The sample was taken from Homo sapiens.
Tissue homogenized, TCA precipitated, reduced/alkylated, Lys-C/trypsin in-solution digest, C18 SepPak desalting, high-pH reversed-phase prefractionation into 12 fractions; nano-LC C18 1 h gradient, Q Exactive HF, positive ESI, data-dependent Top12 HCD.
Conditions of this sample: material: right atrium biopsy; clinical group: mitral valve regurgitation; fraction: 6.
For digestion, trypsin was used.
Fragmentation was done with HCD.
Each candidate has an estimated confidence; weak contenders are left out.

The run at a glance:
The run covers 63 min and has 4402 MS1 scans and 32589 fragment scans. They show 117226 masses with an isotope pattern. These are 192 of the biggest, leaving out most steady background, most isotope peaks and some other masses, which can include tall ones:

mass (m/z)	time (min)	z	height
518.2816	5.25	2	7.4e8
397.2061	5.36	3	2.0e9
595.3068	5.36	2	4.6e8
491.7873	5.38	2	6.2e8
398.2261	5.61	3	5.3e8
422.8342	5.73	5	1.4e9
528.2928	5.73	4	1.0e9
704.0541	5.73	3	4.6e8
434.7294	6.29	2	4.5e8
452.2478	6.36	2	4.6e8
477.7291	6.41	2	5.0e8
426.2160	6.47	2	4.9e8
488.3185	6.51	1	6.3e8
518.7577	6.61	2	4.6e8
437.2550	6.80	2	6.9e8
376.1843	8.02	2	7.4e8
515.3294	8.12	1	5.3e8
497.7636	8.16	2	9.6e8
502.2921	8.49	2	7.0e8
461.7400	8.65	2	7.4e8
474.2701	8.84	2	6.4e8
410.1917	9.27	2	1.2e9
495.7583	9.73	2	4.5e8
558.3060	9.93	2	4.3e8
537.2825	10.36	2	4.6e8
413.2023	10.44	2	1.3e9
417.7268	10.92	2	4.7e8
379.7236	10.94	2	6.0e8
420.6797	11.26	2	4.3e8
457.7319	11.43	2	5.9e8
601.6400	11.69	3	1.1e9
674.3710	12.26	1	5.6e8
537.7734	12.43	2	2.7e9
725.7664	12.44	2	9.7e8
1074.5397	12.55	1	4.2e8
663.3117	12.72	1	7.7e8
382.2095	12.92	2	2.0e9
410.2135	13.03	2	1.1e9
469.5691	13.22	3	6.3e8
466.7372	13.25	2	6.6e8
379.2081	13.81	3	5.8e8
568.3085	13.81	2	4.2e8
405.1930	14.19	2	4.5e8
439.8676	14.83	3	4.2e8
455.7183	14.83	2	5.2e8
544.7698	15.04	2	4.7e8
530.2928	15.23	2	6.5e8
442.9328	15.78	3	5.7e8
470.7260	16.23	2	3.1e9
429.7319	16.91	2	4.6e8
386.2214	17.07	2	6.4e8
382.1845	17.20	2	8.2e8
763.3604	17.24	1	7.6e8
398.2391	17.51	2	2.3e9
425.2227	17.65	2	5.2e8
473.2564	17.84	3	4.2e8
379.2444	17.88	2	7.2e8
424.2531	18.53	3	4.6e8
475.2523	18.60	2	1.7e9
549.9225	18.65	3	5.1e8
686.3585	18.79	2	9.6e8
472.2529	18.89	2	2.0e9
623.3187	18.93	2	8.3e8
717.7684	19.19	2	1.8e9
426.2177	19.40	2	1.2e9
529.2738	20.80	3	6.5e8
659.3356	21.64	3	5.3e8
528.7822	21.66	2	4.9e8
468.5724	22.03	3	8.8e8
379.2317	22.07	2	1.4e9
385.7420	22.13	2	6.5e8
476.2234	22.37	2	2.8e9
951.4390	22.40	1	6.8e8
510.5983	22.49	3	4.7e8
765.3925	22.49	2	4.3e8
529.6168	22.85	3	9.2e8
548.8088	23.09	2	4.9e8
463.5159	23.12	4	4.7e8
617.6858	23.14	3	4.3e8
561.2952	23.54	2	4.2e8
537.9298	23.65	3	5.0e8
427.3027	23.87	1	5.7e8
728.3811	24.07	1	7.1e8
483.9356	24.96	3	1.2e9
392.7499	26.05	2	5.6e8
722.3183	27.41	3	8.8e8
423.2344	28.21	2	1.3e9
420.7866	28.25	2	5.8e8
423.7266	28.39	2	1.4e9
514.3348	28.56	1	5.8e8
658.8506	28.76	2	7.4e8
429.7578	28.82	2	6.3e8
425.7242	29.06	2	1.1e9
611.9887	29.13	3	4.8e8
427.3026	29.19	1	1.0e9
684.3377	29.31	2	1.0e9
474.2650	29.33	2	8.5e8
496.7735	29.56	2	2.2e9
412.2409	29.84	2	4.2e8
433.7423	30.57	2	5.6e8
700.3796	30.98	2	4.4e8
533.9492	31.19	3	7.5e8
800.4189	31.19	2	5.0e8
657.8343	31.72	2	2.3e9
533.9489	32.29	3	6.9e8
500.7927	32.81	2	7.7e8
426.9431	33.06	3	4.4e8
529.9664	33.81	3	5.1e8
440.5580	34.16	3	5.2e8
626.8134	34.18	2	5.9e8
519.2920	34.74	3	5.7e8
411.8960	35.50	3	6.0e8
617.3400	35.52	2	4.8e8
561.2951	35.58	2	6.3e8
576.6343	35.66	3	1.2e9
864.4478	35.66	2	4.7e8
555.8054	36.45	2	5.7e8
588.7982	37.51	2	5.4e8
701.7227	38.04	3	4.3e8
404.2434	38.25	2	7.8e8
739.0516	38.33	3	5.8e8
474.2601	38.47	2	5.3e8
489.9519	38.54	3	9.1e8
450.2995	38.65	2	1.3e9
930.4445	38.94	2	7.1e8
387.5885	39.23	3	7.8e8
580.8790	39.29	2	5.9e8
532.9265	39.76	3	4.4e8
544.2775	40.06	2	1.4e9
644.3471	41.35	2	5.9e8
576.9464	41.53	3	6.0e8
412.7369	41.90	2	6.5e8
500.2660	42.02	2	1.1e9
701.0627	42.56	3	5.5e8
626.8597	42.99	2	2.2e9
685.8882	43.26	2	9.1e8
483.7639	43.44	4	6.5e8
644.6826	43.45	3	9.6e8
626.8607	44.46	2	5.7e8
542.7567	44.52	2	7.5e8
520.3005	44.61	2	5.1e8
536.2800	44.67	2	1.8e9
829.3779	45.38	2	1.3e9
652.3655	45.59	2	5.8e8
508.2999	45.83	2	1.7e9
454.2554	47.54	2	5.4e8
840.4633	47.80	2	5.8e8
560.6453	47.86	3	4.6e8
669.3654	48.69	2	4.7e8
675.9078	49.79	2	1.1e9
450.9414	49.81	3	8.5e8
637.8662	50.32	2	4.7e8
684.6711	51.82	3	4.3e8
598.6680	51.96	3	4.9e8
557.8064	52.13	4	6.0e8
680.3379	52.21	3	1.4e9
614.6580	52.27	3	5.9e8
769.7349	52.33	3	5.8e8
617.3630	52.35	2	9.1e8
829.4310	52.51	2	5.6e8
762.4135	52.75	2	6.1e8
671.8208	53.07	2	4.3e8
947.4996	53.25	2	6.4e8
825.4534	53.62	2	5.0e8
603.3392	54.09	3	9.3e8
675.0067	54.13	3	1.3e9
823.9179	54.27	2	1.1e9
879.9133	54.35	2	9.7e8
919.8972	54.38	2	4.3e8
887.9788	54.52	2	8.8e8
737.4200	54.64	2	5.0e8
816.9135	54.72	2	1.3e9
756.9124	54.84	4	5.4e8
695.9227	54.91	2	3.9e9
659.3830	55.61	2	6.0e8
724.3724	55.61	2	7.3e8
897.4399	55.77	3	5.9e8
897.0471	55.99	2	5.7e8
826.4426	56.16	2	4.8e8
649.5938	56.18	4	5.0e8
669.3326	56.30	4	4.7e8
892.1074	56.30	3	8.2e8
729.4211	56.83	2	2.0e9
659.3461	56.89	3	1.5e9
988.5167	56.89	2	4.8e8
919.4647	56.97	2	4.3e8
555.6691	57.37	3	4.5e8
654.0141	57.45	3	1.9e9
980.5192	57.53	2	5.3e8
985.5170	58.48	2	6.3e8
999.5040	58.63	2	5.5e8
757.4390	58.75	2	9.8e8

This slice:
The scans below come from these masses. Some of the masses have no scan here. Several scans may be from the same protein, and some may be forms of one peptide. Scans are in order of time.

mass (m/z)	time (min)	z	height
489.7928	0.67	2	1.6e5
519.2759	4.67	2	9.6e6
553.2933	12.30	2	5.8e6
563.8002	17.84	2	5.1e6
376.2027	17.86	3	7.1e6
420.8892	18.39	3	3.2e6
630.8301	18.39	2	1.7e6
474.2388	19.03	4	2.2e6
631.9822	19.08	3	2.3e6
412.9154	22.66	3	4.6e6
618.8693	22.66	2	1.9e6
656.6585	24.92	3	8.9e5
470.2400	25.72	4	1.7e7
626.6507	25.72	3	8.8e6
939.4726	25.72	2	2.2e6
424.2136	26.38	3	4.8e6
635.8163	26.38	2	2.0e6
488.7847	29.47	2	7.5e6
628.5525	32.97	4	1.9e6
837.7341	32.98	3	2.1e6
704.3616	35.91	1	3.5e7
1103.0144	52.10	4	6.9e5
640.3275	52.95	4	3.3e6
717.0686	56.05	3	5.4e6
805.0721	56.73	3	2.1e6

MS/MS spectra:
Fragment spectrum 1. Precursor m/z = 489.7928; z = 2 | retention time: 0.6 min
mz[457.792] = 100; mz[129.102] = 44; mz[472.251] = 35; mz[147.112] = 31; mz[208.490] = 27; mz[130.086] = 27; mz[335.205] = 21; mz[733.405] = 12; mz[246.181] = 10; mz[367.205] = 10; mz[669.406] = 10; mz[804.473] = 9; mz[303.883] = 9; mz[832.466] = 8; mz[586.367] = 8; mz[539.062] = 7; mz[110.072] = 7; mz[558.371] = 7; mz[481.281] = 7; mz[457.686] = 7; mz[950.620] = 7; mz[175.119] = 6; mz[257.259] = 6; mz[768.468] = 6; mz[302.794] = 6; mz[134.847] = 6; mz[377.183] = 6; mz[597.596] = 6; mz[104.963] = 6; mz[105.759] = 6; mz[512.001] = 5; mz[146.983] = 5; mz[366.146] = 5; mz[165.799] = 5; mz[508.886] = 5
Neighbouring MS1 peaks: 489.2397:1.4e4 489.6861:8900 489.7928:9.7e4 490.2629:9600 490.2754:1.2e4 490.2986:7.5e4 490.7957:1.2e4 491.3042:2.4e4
Proposed sequence: KRTTVM(ox)VK [probable]
Source protein: Alpha-2-macroglobulin (A2M, P01023)
Assigned peaks: 147.112: y1 +K; 246.181: y2 +V; 586.367: b5; 733.405: b6 +M(ox); 367.205: b6++; 832.466: b7 +V; 129.102: y1-H2O; 130.086: y1-NH3; 669.406: b6-CH4SO; 768.468: b7-CH4SO; 558.371: a5; 804.473: a7; 457.792: precursor-CH4SO++; 481.281: precursor-NH3++

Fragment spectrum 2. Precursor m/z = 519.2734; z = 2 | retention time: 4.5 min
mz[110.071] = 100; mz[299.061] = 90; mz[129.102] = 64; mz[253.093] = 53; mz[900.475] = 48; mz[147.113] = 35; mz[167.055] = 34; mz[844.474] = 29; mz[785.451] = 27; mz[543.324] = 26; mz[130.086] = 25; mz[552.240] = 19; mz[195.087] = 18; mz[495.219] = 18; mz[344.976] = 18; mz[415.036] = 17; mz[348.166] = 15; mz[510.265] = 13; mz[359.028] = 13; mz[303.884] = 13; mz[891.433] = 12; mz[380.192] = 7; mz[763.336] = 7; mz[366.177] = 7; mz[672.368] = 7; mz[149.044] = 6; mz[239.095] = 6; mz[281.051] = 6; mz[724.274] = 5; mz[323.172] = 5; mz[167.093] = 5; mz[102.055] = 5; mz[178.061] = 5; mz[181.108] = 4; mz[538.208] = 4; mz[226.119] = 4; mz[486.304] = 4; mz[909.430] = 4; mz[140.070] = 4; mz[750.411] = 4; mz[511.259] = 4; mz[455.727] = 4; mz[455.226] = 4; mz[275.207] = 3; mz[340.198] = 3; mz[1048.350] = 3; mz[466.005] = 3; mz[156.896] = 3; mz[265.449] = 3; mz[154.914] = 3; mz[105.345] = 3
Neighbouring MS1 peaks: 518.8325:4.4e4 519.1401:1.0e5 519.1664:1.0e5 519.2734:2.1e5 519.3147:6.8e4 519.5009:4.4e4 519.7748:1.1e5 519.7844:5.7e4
Proposed sequence: HDLEGPNKK [secure]
Source protein: Isoform 2 of Spectrin beta chain, erythrocytic (SPTB, P11277-2)
Assigned peaks: 147.113: y1 +K; 275.207: y2 +K; 486.304: y4 +PN; 543.324: y5 +G; 672.368: y6 +E; 785.451: y7 +L; 900.475: y8 +D; 253.093: b2 +HD; 366.177: b3 +L; 495.219: b4 +E; 552.240: b5 +G; 763.336: b7 +PN; 891.433: b8 +K; 129.102: y1-H2O; 130.086: y1-NH3; 348.166: b3-H2O; 510.265: precursor-H2O++; 340.198: int. PNK; 102.055: Imm-E; 110.071: Imm-H

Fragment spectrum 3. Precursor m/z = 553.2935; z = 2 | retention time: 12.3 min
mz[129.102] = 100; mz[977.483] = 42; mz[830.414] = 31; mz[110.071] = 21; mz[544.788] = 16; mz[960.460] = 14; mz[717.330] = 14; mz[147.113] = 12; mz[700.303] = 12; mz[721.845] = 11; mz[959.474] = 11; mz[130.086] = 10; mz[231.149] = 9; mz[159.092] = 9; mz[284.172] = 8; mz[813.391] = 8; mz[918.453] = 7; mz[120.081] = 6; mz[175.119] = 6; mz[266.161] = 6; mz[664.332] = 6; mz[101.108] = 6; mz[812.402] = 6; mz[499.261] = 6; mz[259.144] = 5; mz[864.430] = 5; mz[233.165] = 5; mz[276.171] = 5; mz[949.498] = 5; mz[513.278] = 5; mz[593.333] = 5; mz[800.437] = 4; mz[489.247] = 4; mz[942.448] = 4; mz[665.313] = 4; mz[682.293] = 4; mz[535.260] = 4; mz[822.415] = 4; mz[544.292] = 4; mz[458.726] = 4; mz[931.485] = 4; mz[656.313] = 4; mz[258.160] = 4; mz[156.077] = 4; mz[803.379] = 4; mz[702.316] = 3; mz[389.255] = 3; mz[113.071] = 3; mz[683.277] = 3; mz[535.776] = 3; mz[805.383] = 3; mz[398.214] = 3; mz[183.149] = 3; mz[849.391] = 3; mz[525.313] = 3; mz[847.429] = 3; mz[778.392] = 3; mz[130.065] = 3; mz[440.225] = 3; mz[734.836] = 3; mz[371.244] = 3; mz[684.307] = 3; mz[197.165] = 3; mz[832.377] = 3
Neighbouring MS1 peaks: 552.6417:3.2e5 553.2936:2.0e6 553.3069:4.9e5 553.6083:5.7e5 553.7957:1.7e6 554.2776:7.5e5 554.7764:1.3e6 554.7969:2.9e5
Proposed sequence: unassigned

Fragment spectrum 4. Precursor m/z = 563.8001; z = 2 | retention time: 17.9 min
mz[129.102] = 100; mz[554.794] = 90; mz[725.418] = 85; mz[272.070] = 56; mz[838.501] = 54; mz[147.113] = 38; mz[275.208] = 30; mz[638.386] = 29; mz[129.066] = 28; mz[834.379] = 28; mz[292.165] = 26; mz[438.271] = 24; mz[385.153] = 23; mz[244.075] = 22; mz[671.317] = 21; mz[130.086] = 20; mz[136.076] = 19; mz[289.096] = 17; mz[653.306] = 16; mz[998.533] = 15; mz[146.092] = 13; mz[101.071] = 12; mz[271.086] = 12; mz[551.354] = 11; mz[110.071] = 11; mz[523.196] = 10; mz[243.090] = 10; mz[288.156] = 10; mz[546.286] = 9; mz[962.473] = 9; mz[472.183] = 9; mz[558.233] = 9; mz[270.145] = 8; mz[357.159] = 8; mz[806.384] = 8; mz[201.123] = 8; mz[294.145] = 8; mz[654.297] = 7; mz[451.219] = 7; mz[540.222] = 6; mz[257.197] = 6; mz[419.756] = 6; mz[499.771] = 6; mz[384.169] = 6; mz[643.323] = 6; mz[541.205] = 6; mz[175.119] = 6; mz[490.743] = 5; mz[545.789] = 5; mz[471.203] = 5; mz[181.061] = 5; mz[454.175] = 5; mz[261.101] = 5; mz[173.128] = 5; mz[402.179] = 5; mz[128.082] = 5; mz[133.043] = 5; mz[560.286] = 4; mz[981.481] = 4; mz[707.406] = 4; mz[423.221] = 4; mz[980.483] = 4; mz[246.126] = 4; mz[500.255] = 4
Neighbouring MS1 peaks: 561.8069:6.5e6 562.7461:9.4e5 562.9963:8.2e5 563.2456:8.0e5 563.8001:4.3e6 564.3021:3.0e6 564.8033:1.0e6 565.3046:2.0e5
Proposed sequence: QC(cam)LSSLYKK [secure]
Source protein: COP9 signalosome complex subunit 3 (COPS3, Q9UNS2)
Assigned peaks: 147.113: y1 +K; 275.208: y2 +K; 438.271: y3 +Y; 551.354: y4 +L; 638.386: y5 +S; 725.418: y6 +S; 838.501: y7 +L; 419.756: y7++; 998.533: y8 +C(cam); 499.771: y8++; 289.096: b2 +QC(cam); 402.179: b3 +L; 980.483: b8; 490.743: b8++; 129.102: y1-H2O; 130.086: y1-NH3; 257.197: y2-H2O; 707.406: y6-H2O; 271.086: b2-H2O; 272.070: b2-NH3; 384.169: b3-H2O; 385.153: b3-NH3; 471.203: b4-H2O; 472.183: b4-NH3; 558.233: b5-H2O; 671.317: b6-H2O; 834.379: b7-H2O; 962.473: b8-H2O; 101.071: a1; 261.101: a2; 554.794: precursor-H2O++; 173.128: int. LS-CO; 201.123: int. LS; 270.145: int. LSS-H2O; 288.156: int. LSS; 292.165: int. YK; 451.219: int. SSLY; 133.043: Imm-C(cam); 136.076: Imm-Y; 981.481: b8 M+1

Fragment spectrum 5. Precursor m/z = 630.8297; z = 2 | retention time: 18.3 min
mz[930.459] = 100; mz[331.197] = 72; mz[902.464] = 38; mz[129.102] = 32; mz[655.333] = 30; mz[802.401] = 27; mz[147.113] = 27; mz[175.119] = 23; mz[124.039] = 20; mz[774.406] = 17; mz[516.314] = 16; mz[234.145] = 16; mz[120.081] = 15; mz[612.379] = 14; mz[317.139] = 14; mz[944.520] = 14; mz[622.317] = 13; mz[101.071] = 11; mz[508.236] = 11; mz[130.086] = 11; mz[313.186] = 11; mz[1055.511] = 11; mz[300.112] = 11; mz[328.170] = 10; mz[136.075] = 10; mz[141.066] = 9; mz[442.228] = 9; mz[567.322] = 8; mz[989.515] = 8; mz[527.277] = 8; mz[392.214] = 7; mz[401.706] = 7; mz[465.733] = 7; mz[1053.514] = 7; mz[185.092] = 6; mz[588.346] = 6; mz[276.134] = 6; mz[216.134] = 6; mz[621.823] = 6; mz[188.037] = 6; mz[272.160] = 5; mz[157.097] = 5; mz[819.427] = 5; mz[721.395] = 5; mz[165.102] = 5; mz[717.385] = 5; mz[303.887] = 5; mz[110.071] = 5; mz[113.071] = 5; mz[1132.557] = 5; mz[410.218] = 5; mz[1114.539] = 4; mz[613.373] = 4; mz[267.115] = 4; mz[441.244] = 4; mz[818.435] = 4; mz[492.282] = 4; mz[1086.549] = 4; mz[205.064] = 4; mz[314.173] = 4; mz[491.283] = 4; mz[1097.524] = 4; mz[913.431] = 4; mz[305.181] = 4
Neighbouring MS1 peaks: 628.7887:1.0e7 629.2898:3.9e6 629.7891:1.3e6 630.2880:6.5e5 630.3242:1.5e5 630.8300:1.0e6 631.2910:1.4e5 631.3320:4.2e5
Proposed sequence: C(cam)RPLQFQPSK [secure]
Source protein: Arginyl-tRNA--protein transferase 1 (ATE1, O95260)
Assigned peaks: 147.113: y1 +K; 234.145: y2 +S; 331.197: y3 +P; 944.520: y8; 317.139: b2 +C(cam)R; 527.277: b4 +PL; 655.333: b5 +Q; 328.170: b5++; 802.401: b6 +F; 401.706: b6++; 930.459: b7 +Q; 465.733: b7++; 1114.539: b9 +PS; 129.102: y1-H2O; 130.086: y1-NH3; 216.134: y2-H2O; 313.186: y3-H2O; 314.173: y3-NH3; 441.244: y4-H2O; 442.228: y4-NH3; 300.112: b2-NH3; 913.431: b7-NH3; 1097.524: b9-NH3; 774.406: a6; 902.464: a7; 1086.549: a9; 621.823: precursor-H2O++; 622.317: precursor-NH3++; 157.097: int. PS-CO; 185.092: int. PS; 276.134: int. QF; 101.071: Imm-Q; 120.081: Imm-F

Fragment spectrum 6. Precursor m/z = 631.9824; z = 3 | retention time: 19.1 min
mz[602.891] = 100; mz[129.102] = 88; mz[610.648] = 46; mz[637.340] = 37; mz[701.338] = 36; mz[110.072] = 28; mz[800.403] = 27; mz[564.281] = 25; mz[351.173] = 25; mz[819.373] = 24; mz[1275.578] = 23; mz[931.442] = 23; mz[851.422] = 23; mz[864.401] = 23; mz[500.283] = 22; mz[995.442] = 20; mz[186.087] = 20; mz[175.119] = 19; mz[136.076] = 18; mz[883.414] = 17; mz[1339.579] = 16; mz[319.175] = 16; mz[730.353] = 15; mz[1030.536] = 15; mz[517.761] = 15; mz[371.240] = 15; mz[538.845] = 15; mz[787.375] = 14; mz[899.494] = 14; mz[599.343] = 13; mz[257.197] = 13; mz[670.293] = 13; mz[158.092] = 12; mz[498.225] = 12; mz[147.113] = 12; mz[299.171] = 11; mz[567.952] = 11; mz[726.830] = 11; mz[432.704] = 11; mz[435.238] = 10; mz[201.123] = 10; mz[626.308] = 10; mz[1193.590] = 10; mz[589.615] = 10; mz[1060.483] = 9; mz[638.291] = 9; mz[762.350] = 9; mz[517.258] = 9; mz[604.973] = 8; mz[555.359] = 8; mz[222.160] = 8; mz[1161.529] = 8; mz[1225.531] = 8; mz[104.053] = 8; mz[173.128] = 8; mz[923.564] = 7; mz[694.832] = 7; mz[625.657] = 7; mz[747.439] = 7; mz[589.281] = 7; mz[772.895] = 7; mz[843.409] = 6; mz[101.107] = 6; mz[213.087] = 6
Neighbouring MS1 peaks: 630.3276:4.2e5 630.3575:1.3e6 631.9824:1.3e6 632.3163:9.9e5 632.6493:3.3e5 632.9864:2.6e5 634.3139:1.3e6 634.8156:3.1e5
Proposed sequence: KKNAINTEMYHEIM(ox)R [secure]
Source protein: Enoyl-CoA delta isomerase 2 (ECI2, O75521)
Assigned peaks: 175.119: y1 +R; 435.238: y3 +IM(ox); 564.281: y4 +E; 701.338: y5 +H; 351.173: y5++; 864.401: y6 +Y; 432.704: y6++; 995.442: y7 +M; 498.225: y7++; 1225.531: y9 +TE; 1339.579: y10 +N; 670.293: y10++; 726.830: y11++ +I; 762.350: y12++ +A; 819.373: y13++ +N; 883.414: y14++ +K; 589.281: y14+++; 257.197: b2 +KK; 129.102: b2++; 371.240: b3 +N; 555.359: b5 +AI; 899.494: b8 +NTE; 1030.536: b9 +M; 1193.590: b10 +Y; 730.353: b12++ +HE; 158.092: y1-NH3; 500.283: y4-CH4SO; 637.340: y5-CH4SO; 319.175: y5-CH4SO++; 800.403: y6-CH4SO; 931.442: y7-CH4SO; 1060.483: y8-CH4SO; 1161.529: y9-CH4SO; 1275.578: y10-CH4SO; 638.291: y10-CH4SO++; 694.832: y11-CH4SO++; 787.375: y13-CH4SO++; 851.422: y14-CH4SO++; 101.107: a1; 610.648: precursor-CH4SO+++; 626.308: precursor-NH3+++; 186.087: int. NA; 299.171: int. NAI; 104.053: Imm-M; 110.072: Imm-H; 136.076: Imm-Y; 589.615: y14+++ M+1

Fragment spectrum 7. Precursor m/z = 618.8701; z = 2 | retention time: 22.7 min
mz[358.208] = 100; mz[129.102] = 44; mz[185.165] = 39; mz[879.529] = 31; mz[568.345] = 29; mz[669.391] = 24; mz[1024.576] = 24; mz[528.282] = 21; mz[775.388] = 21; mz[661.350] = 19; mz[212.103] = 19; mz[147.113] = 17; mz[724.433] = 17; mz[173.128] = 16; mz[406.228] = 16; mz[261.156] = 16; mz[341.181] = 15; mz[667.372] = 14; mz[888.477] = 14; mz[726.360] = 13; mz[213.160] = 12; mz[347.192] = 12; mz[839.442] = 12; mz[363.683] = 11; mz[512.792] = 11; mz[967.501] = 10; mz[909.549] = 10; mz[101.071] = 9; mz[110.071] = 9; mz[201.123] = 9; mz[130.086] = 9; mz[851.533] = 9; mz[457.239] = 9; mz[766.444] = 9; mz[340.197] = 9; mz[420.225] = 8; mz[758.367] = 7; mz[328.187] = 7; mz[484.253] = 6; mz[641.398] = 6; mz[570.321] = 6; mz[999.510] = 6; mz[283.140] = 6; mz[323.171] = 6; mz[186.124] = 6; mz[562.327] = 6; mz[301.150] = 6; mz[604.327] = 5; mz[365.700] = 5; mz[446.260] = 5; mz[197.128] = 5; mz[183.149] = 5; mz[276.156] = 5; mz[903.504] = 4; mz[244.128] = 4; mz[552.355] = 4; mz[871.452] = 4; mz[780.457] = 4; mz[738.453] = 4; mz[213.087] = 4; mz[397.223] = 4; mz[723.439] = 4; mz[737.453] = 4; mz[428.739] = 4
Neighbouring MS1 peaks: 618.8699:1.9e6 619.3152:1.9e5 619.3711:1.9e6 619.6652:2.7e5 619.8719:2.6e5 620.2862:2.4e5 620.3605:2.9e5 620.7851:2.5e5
Proposed sequence: LVDGKGVPIPNK [secure]
Source protein: Alpha-2-macroglobulin (A2M, P01023) (or a close relative)
Assigned peaks: 147.113: y1 +K; 261.156: y2 +N; 358.208: y3 +P; 568.345: y5 +PI; 724.433: y7 +GV; 909.549: y9 +GK; 1024.576: y10 +D; 512.792: y10++; 562.327: y11++ +V; 213.160: b2 +LV; 328.187: b3 +D; 570.321: b6 +GKG; 669.391: b7 +V; 766.444: b8 +P; 879.529: b9 +I; 129.102: y1-H2O; 130.086: y1-NH3; 244.128: y2-NH3; 340.197: y3-H2O; 341.181: y3-NH3; 185.165: a2; 641.398: a7; 738.453: a8; 851.533: a9; 186.124: int. GK; 197.128: int. VP; 212.103: int. PN; 301.150: int. DGK
Likely co-fragmented peptide: KAHIM(ox)EIQLNGGTVAEK (3+), giving 276.156: y2; 347.192: y3; 446.260: y4; 604.327: y6; 661.350: y7; 726.360: b6; 775.388: y8; 839.442: b7; 888.477: y9; 967.501: b8

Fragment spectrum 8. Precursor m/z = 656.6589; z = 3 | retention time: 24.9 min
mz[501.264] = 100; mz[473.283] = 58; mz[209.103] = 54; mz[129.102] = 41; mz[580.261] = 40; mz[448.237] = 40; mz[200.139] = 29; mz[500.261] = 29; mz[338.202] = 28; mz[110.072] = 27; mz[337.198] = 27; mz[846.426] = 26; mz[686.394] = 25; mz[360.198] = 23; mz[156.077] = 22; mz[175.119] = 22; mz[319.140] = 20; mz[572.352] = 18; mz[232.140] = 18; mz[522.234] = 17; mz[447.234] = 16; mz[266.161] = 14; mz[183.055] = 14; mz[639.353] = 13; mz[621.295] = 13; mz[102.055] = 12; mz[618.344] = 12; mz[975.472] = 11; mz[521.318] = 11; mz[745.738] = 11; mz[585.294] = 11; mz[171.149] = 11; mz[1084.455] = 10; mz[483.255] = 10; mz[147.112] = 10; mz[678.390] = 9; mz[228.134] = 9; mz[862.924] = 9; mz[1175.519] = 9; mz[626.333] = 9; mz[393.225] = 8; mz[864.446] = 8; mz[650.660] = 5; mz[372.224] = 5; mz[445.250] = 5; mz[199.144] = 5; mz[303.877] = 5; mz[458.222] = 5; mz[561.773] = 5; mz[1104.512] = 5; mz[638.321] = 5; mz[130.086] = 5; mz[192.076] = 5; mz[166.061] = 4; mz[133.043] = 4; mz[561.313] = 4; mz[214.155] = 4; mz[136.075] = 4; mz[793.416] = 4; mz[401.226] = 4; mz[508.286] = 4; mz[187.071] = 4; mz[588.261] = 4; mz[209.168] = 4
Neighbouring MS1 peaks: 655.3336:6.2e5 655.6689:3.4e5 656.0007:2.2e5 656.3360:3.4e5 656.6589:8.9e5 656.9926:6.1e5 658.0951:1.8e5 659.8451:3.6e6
Proposed sequence: EKLHAVN(deam)AEEC(cam)NVLQGR [secure]
Source protein: Enoyl-CoA delta isomerase 2 (ECI2, O75521)
Assigned peaks: 175.119: y1 +R; 232.140: y2 +G; 360.198: y3 +Q; 473.283: y4 +L; 572.352: y5 +V; 686.394: y6 +N; 846.426: y7 +C(cam); 975.472: y8 +E; 1104.512: y9 +E; 508.286: b4; 678.390: b6 +AV; 793.416: b7 +N(deam); 864.446: b8 +A; 561.773: b10++ +EE; 561.313: b5-H2O; 102.055: a1; 650.660: precursor-H2O+++; 110.072: Imm-H; 133.043: Imm-C(cam)

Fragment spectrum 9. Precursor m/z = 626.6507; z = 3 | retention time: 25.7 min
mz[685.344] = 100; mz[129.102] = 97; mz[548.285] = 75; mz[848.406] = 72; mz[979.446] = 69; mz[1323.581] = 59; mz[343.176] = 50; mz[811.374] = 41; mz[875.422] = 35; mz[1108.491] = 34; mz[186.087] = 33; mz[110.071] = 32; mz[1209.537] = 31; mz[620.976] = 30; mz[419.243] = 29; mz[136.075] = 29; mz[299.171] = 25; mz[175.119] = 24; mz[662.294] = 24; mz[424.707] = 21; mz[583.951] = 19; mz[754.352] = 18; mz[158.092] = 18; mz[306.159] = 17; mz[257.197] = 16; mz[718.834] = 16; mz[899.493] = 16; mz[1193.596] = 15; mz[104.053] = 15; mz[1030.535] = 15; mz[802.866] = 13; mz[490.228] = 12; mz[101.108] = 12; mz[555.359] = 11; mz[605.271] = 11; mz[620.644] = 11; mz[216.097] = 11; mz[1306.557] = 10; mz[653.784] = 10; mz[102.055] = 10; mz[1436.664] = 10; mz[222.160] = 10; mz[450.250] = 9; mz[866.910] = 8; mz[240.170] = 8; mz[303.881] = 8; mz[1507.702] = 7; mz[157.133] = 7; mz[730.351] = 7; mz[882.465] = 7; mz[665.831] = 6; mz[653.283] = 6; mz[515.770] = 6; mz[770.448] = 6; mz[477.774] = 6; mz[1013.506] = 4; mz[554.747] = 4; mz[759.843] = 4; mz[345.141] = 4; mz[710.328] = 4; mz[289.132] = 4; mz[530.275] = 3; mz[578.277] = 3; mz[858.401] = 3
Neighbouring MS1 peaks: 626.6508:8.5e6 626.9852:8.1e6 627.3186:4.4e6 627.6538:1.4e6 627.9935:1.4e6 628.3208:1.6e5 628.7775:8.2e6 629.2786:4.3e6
Relative to scan 6, the neutral mass is about 16.00 Da lighter. Shared peaks include that scan's b2, b2++, b5, b8, b9, b10, b12++ and y1. Shifted by that mass, divided by the ion's charge: scan 6's y3 to 419.243, y4 to 548.285, y5 to 685.344, y5++ to 343.176, y6 to 848.406.
Proposed sequence: KKNAINTEMYHEIMR [secure]
Source protein: Enoyl-CoA delta isomerase 2 (ECI2, O75521)
Assigned peaks: 175.119: y1 +R; 306.159: y2 +M; 419.243: y3 +I; 548.285: y4 +E; 685.344: y5 +H; 343.176: y5++; 848.406: y6 +Y; 424.707: y6++; 979.446: y7 +M; 490.228: y7++; 1108.491: y8 +E; 554.747: y8++; 1209.537: y9 +T; 605.271: y9++; 1323.581: y10 +N; 662.294: y10++; 1436.664: y11 +I; 718.834: y11++; 1507.702: y12 +A; 754.352: y12++; 811.374: y13++ +N; 875.422: y14++ +K; 583.951: y14+++; 257.197: b2 +KK; 129.102: b2++; 555.359: b5 +NAI; 770.448: b7 +NT; 899.493: b8 +E; 450.250: b8++; 1030.535: b9 +M; 515.770: b9++; 1193.596: b10 +Y; 665.831: b11++ +H; 730.351: b12++ +E; 158.092: y1-NH3; 289.132: y2-NH3; 530.275: y4-H2O; 1306.557: y10-NH3; 653.283: y10-H2O++; 653.784: y10-NH3++; 710.328: y11-NH3++; 802.866: y13-NH3++; 866.910: y14-NH3++; 240.170: b2-NH3; 882.465: b8-NH3; 1013.506: b9-NH3; 101.108: a1; 620.644: precursor-H2O+++; 620.976: precursor-NH3+++; 186.087: int. NA; 216.097: int. NT; 299.171: int. NAI; 345.141: int. NTE; 102.055: Imm-E; 104.053: Imm-M; 110.071: Imm-H; 136.075: Imm-Y

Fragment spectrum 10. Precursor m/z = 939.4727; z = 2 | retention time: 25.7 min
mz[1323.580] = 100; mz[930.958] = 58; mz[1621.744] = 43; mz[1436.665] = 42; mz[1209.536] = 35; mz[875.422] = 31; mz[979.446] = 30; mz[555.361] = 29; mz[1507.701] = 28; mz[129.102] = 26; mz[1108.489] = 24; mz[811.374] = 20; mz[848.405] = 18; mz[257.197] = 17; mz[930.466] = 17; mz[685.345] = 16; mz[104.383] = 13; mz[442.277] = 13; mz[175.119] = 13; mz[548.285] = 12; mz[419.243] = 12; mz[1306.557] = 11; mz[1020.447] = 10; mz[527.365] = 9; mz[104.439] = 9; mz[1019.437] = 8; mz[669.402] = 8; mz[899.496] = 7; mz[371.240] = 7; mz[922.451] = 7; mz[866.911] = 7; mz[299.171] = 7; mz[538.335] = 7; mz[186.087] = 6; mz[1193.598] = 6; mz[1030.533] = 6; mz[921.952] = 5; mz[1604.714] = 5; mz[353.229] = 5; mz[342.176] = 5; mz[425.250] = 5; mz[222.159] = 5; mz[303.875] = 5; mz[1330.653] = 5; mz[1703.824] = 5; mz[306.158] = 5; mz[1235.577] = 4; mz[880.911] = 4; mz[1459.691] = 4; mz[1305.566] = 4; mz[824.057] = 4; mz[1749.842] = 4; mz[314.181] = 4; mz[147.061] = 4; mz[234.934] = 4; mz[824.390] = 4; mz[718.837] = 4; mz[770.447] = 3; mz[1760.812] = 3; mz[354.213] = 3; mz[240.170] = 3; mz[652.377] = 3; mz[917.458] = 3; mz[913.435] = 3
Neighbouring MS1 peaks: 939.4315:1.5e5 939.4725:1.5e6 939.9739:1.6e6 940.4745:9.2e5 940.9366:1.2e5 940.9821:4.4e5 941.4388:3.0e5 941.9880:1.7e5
The same neutral mass as scan 9, at another charge and at about the same time. Shared peaks include scan 9's y8, y9, y10, y11, y11++, y12, y13++ and y14++.
Proposed sequence: KKNAINTEMYHEIMR [secure]
Source protein: Enoyl-CoA delta isomerase 2 (ECI2, O75521)
Assigned peaks: 175.119: y1 +R; 306.158: y2 +M; 419.243: y3 +I; 548.285: y4 +E; 685.345: y5 +H; 848.405: y6 +Y; 979.446: y7 +M; 1108.489: y8 +E; 1209.536: y9 +T; 1323.580: y10 +N; 1436.665: y11 +I; 718.837: y11++; 1507.701: y12 +A; 1621.744: y13 +N; 811.374: y13++; 1749.842: y14 +K; 875.422: y14++; 257.197: b2 +KK; 371.240: b3 +N; 442.277: b4 +A; 555.361: b5 +I; 669.402: b6 +N; 770.447: b7 +T; 899.496: b8 +E; 1030.533: b9 +M; 1193.598: b10 +Y; 1330.653: b11 +H; 1459.691: b12 +E; 1703.824: b14 +IM; 1305.566: y10-H2O; 1306.557: y10-NH3; 1604.714: y13-NH3; 866.911: y14-NH3++; 240.170: b2-NH3; 353.229: b3-H2O; 354.213: b3-NH3; 425.250: b4-NH3; 538.335: b5-NH3; 652.377: b6-NH3; 527.365: a5; 930.466: precursor-H2O++; 930.958: precursor-NH3++; 186.087: int. NA; 299.171: int. NAI; 314.181: int. KNA

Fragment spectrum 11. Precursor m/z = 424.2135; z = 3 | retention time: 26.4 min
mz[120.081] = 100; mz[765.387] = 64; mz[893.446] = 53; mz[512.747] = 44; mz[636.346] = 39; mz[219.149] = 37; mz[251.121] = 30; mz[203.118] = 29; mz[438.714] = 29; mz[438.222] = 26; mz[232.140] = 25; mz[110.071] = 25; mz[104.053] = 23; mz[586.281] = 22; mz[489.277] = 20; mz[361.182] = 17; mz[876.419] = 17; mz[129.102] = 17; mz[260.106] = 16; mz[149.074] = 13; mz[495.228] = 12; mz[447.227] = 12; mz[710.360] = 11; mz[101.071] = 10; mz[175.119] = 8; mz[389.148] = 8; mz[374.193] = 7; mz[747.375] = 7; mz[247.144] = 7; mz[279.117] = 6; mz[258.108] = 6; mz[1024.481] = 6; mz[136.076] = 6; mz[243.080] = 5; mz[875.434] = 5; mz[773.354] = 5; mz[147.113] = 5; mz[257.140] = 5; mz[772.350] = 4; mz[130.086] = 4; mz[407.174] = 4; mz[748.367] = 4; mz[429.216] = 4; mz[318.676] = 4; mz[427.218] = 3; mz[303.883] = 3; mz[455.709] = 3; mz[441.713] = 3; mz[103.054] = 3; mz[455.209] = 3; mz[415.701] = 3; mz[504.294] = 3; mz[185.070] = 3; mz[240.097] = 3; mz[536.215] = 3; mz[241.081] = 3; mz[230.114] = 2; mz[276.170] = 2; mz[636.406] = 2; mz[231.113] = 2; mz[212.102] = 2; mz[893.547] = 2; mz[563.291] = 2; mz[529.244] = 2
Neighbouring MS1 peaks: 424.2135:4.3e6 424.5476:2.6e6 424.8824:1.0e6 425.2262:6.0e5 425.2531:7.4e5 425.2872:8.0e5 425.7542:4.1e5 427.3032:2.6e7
Proposed sequence: VFMQEFKEGR [secure]
Source protein: Actin-related protein 2/3 complex subunit 2 (ARPC2, O15144)
Assigned peaks: 175.119: y1 +R; 232.140: y2 +G; 361.182: y3 +E; 489.277: y4 +K; 636.346: y5 +F; 318.676: y5++; 765.387: y6 +E; 893.446: y7 +Q; 447.227: y7++; 1024.481: y8 +M; 512.747: y8++; 586.281: y9++ +F; 247.144: b2 +VF; 747.375: y6-H2O; 748.367: y6-NH3; 374.193: y6-H2O++; 875.434: y7-H2O; 876.419: y7-NH3; 438.222: y7-H2O++; 438.714: y7-NH3++; 219.149: a2; 230.114: int. QE-CO; 240.097: int. QE-H2O; 251.121: int. FM-CO; 258.108: int. QE; 260.106: int. MQ; 276.170: int. FK; 279.117: int. FM; 389.148: int. MQE; 407.174: int. FMQ; 536.215: int. FMQE; 101.071: Imm-Q; 104.053: Imm-M; 120.081: Imm-F

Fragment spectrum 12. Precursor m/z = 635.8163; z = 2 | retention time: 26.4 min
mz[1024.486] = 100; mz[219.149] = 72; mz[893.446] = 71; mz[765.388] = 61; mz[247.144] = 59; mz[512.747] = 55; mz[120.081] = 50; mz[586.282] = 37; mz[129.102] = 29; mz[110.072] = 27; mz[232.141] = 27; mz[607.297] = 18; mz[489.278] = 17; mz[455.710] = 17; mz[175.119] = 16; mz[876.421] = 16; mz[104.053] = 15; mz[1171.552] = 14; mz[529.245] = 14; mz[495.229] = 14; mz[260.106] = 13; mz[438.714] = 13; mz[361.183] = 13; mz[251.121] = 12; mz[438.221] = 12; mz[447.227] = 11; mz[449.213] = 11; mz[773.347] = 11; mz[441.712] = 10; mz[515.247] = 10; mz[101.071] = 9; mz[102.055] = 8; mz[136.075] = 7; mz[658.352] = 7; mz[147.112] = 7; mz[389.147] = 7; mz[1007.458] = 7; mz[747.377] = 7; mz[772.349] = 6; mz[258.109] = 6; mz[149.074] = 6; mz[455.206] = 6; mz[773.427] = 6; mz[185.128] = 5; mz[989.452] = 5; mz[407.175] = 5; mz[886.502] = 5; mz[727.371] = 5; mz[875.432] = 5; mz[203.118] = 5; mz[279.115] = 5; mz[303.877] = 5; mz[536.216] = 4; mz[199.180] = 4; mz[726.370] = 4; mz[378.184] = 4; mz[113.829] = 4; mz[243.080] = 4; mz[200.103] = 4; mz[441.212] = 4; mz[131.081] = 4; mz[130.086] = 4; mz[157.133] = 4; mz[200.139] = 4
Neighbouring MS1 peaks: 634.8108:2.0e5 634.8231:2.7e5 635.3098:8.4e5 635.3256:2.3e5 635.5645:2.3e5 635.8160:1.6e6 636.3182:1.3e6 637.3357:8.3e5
The same neutral mass as scan 11, at another charge and at about the same time. The peaks in common include that scan's y3, y4, y6, y7, y7++, y8, y8++ and y9++.
Proposed sequence: VFMQEFKEGR [secure]
Source protein: Actin-related protein 2/3 complex subunit 2 (ARPC2, O15144)
Assigned peaks: 175.119: y1 +R; 232.141: y2 +G; 361.183: y3 +E; 489.278: y4 +K; 765.388: y6 +EF; 893.446: y7 +Q; 447.227: y7++; 1024.486: y8 +M; 512.747: y8++; 1171.552: y9 +F; 586.282: y9++; 247.144: b2 +VF; 378.184: b3 +M; 747.377: y6-H2O; 875.432: y7-H2O; 876.421: y7-NH3; 438.221: y7-H2O++; 438.714: y7-NH3++; 1007.458: y8-NH3; 219.149: a2; 251.121: int. FM-CO; 258.109: int. QE; 260.106: int. MQ; 279.115: int. FM; 389.147: int. MQE; 407.175: int. FMQ; 536.216: int. FMQE; 101.071: Imm-Q; 102.055: Imm-E; 104.053: Imm-M; 120.081: Imm-F

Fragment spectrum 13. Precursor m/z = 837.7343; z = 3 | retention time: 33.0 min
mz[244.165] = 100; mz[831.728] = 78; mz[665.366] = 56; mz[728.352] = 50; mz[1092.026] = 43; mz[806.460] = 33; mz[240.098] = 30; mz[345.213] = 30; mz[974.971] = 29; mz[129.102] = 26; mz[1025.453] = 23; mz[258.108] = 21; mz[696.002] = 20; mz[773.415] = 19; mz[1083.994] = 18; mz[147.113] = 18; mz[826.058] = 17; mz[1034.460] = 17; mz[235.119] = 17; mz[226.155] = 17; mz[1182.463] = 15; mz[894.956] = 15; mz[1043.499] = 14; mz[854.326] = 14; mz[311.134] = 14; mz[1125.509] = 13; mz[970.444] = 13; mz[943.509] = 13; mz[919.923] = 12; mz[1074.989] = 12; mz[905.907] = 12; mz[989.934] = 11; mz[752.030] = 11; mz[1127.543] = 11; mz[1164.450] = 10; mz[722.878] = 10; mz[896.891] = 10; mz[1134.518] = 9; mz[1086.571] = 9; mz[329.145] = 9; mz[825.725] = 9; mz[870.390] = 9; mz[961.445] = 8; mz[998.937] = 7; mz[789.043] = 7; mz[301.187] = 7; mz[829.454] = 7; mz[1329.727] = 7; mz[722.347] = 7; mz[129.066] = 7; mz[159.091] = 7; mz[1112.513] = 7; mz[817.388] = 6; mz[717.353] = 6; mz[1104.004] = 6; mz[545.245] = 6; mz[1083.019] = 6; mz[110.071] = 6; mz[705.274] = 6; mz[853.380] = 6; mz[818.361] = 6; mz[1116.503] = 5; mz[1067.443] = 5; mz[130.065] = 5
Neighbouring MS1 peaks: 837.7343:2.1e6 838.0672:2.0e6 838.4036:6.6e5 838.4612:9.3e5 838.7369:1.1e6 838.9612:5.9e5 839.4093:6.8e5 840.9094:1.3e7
Proposed sequence: EQAPHC(cam)IC(cam)AN(deam)GRQTVSWAVTPK [secure]
Source protein: Alpha-2-macroglobulin (A2M, P01023)
Assigned peaks: 147.113: y1 +K; 244.165: y2 +P; 345.213: y3 +T; 1329.727: y12; 665.366: y12++; 722.878: y13++ +N(deam); 894.956: y16++ +IC(cam)A; 974.971: y17++ +C(cam); 1043.499: y18++ +H; 1092.026: y19++ +P; 728.352: y19+++; 1127.543: y20++ +A; 752.030: y20+++; 258.108: b2 +EQ; 329.145: b3 +A; 1067.443: b9; 1182.463: b10 +N(deam); 905.907: b16++; 998.937: b17++ +W; 1034.460: b18++ +A; 1083.994: b19++ +V; 1134.518: b20++ +T; 129.102: y1-H2O; 226.155: y2-H2O; 1083.019: y19-H2O++; 240.098: b2-H2O; 311.134: b3-H2O; 545.245: b5-H2O; 705.274: b6-H2O; 818.361: b7-H2O; 1164.450: b10-H2O; 853.380: b15-H2O++; 896.891: b16-H2O++; 989.934: b17-H2O++; 1025.453: b18-H2O++; 1074.989: b19-H2O++; 1125.509: b20-H2O++; 831.728: precursor-H2O+++; 235.119: int. PH; 110.071: Imm-H; 159.091: Imm-W

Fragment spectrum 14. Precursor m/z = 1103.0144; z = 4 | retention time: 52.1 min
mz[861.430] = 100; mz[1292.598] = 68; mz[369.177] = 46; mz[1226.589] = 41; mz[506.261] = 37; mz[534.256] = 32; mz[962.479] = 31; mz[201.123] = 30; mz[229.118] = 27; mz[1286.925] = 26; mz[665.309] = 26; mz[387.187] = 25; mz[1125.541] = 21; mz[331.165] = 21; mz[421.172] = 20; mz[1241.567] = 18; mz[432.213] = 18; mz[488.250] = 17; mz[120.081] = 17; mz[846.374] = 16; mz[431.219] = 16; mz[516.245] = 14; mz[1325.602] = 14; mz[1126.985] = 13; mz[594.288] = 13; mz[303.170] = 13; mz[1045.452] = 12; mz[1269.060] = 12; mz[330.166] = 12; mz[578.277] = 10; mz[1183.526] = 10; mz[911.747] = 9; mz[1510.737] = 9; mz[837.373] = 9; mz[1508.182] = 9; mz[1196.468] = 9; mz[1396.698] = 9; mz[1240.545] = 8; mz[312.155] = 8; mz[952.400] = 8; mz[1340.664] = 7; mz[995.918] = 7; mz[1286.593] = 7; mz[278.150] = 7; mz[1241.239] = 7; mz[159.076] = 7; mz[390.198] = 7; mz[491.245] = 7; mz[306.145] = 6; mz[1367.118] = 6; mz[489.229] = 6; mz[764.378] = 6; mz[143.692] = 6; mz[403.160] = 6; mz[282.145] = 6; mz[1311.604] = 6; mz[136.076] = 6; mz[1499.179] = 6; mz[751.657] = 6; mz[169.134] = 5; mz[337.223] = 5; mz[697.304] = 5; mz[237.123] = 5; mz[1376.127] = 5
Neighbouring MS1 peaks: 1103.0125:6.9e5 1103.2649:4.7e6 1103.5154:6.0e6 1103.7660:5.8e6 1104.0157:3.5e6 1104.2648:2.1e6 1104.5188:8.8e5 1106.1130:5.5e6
Proposed sequence: DLTGFPGPLNDQDNEDC(cam)INRHNVYINGITYTPVSSTNEK as its M+1 isotope [outside chance]; else DLTGFPGPLNDQDN(deam)EDC(cam)INRHNVYINGITYTPVSSTNEK [outside chance]; else DLTGFPGPLN(deam)DQDNEDC(cam)INRHNVYINGITYTPVSSTNEK [outside chance]; else DLTGFPGPLNDQ(deam)DNEDC(cam)INRHNVYINGITYTPVSSTNEK [outside chance]
Source protein: Alpha-2-macroglobulin (A2M, P01023), if the peptide is right
Assigned peaks (first sequence): 390.198: y3 +NEK; 491.245: y4 +T; 578.277: y5 +S; 665.309: y6 +S; 764.378: y7 +V; 861.430: y8 +P; 431.219: y8++; 962.479: y9 +T; 1125.541: y10 +Y; 1226.589: y11 +T; 1396.698: y13 +GI; 1510.737: y14 +N; 1340.664: y23++; 229.118: b2 +DL; 330.166: b3 +T; 387.187: b4 +G; 534.256: b5 +F; 237.123: y4-H2O++; 312.155: b3-H2O; 369.177: b4-H2O; 516.245: b5-H2O; 201.123: a2; 506.261: a5; 159.076: int. TG; 306.145: int. TGF; 594.288: int. PGPLND; 120.081: Imm-F; 136.076: Imm-Y

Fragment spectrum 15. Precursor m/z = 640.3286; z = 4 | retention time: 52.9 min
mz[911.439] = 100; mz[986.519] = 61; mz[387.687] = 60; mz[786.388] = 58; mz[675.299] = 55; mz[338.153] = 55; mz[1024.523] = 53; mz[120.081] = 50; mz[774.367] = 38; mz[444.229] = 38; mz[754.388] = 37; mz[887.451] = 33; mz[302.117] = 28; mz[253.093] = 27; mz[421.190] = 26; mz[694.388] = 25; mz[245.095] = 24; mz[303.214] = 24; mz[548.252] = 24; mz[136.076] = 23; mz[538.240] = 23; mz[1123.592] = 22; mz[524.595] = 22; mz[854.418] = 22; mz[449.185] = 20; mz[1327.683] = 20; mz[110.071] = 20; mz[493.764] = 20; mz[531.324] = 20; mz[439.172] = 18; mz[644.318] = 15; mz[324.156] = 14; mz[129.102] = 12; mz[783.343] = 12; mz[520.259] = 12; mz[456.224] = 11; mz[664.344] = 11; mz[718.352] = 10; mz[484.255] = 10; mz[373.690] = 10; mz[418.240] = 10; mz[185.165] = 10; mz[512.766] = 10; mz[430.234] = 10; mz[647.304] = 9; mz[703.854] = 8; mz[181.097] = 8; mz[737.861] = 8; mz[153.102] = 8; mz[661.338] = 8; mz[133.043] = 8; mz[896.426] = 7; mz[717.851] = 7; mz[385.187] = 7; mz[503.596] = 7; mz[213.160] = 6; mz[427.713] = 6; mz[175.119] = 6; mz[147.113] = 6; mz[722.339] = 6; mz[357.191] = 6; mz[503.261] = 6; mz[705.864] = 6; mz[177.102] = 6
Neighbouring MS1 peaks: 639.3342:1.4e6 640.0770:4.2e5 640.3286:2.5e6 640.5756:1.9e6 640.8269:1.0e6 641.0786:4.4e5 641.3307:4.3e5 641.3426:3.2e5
Proposed sequence: DHWVHVLVPM(ox)GFVIGC(cam)YLDRK as its M+1 isotope [secure]
Source protein: NADH dehydrogenase [ubiquinone] 1 beta subcomplex subunit 1 (NDUFB1, O75438)
Assigned peaks: 147.113: y1 +K; 303.214: y2 +R; 418.240: y3 +D; 531.324: y4 +L; 694.388: y5 +Y; 854.418: y6 +C(cam); 427.713: y6++; 911.439: y7 +G; 456.224: y7++; 1024.523: y8 +I; 512.766: y8++; 1123.592: y9 +V; 1327.683: y11 +GF; 664.344: y11++; 737.861: y12++ +M(ox); 786.388: y13++ +P; 524.595: y13+++; 253.093: b2 +DH; 439.172: b3 +W; 538.240: b4 +V; 675.299: b5 +H; 338.153: b5++; 774.367: b6 +V; 387.687: b6++; 887.451: b7 +L; 444.229: b7++; 986.519: b8 +V; 493.764: b8++; 644.318: b11++ +PM(ox)G; 717.851: b12++ +F; 129.102: y1-H2O; 705.864: y12-CH4SO++; 754.388: y13-CH4SO++; 647.304: a5; 185.165: int. VL-CO; 213.160: int. VL; 245.095: int. PM(ox); 302.117: int. PM(ox)G; 449.185: int. PM(ox)GF; 548.252: int. PM(ox)GFV; 661.338: int. PM(ox)GFVI; 110.071: Imm-H; 120.081: Imm-F; 133.043: Imm-C(cam); 136.076: Imm-Y; 718.352: b12++ M+1

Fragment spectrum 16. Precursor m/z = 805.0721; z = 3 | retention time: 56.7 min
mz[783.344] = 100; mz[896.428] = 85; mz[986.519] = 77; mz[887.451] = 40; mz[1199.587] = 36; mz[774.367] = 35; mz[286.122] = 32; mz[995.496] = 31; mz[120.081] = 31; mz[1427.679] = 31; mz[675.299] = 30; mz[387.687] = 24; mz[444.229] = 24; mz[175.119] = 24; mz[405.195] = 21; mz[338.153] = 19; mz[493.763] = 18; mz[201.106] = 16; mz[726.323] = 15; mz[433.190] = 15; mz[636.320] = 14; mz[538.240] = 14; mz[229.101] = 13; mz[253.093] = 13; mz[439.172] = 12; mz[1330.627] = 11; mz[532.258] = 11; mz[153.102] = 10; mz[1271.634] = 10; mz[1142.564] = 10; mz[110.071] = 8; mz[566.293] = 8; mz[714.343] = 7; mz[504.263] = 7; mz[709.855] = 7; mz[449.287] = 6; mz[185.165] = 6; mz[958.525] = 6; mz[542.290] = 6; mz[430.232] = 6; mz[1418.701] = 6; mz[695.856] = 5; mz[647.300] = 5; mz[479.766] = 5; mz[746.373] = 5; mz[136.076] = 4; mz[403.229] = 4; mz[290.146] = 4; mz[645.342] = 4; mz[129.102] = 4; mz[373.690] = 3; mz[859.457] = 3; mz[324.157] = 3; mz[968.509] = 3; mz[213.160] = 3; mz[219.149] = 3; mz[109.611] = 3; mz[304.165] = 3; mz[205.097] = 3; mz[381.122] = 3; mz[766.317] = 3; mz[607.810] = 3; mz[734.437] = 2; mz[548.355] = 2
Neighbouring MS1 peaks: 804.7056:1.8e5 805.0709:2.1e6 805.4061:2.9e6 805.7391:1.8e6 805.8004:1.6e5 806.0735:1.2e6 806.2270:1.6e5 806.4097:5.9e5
Proposed sequence: DHWVHVLVPMGFVIGC(cam)YLDR [secure]
Source protein: NADH dehydrogenase [ubiquinone] 1 beta subcomplex subunit 1 (NDUFB1, O75438)
Assigned peaks: 175.119: y1 +R; 290.146: y2 +D; 403.229: y3 +L; 566.293: y4 +Y; 726.323: y5 +C(cam); 783.344: y6 +G; 896.428: y7 +I; 995.496: y8 +V; 1142.564: y9 +F; 1199.587: y10 +G; 1330.627: y11 +M; 1427.679: y12 +P; 714.343: y12++; 253.093: b2 +DH; 439.172: b3 +W; 538.240: b4 +V; 675.299: b5 +H; 338.153: b5++; 774.367: b6 +V; 387.687: b6++; 887.451: b7 +L; 444.229: b7++; 986.519: b8 +V; 493.763: b8++; 542.290: b9++ +P; 607.810: b10++ +M; 1271.634: b11 +G; 636.320: b11++; 1418.701: b12 +F; 709.855: b12++; 766.317: y6-NH3; 968.509: b8-H2O; 647.300: a5; 746.373: a6; 859.457: a7; 958.525: a8; 185.165: int. VL-CO; 201.106: int. PM-CO; 205.097: int. GF; 213.160: int. VL; 229.101: int. PM; 286.122: int. PMG; 304.165: int. GFV; 381.122: int. GC(cam)Y; 433.190: int. PMGF; 449.287: int. VHVL; 532.258: int. PMGFV; 645.342: int. PMGFVI; 110.071: Imm-H; 120.081: Imm-F; 136.076: Imm-Y

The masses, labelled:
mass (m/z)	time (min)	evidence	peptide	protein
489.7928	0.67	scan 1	KRTTVM(ox)VK	A2M
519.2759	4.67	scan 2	HDLEGPNKK	SPTB
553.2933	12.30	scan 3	unknown	-
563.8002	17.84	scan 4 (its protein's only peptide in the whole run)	QC(cam)LSSLYKK	COPS3 (rests on one peptide)
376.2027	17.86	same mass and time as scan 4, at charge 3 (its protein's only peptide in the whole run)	QC(cam)LSSLYKK	COPS3 (rests on one peptide)
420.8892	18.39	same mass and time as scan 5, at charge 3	C(cam)RPLQFQPSK	ATE1
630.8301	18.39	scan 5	C(cam)RPLQFQPSK	ATE1
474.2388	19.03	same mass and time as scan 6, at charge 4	KKNAINTEMYHEIM(ox)R	ECI2
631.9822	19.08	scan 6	KKNAINTEMYHEIM(ox)R	ECI2
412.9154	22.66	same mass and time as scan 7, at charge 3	LVDGKGVPIPNK	A2M (or a close relative)
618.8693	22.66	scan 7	LVDGKGVPIPNK	A2M (or a close relative)
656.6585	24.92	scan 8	EKLHAVN(deam)AEEC(cam)NVLQGR	ECI2
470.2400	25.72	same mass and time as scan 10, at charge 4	KKNAINTEMYHEIMR	ECI2
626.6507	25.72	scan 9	KKNAINTEMYHEIMR	ECI2
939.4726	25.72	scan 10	KKNAINTEMYHEIMR	ECI2
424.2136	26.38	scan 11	VFMQEFKEGR	ARPC2
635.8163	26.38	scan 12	VFMQEFKEGR	ARPC2
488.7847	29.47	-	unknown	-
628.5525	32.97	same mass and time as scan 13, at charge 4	EQAPHC(cam)IC(cam)AN(deam)GRQTVSWAVTPK	A2M
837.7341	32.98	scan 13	EQAPHC(cam)IC(cam)AN(deam)GRQTVSWAVTPK	A2M
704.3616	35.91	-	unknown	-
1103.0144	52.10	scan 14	DLTGFPGPLNDQDNEDC(cam)INRHNVYINGITYTPVSSTNEK as its M+1 isotope (only a guess)	A2M, if the peptide is right
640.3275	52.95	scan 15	DHWVHVLVPM(ox)GFVIGC(cam)YLDRK as its M+1 isotope	NDUFB1
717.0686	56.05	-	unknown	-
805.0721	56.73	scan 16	DHWVHVLVPMGFVIGC(cam)YLDR	NDUFB1

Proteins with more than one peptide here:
- Scans 1, 7 and 13: 3 peptides of Alpha-2-macroglobulin (A2M, P01023). These scans cover residues 116-123, 371-382 and 842-863 of its 1474 residues. 1 of the peptides could also come from a close relative. Scan 14 may belong here too.
- Scans 6, 8, 9 and 10: 2 peptides of Enoyl-CoA delta isomerase 2 (ECI2, O75521). These scans cover residues 160-174 and 358-374 of its 394 residues.
- Scans 15 and 16: 2 peptides of NADH dehydrogenase [ubiquinone] 1 beta subcomplex subunit 1 (NDUFB1, O75438). These scans cover residues 10-30 of its 58 residues.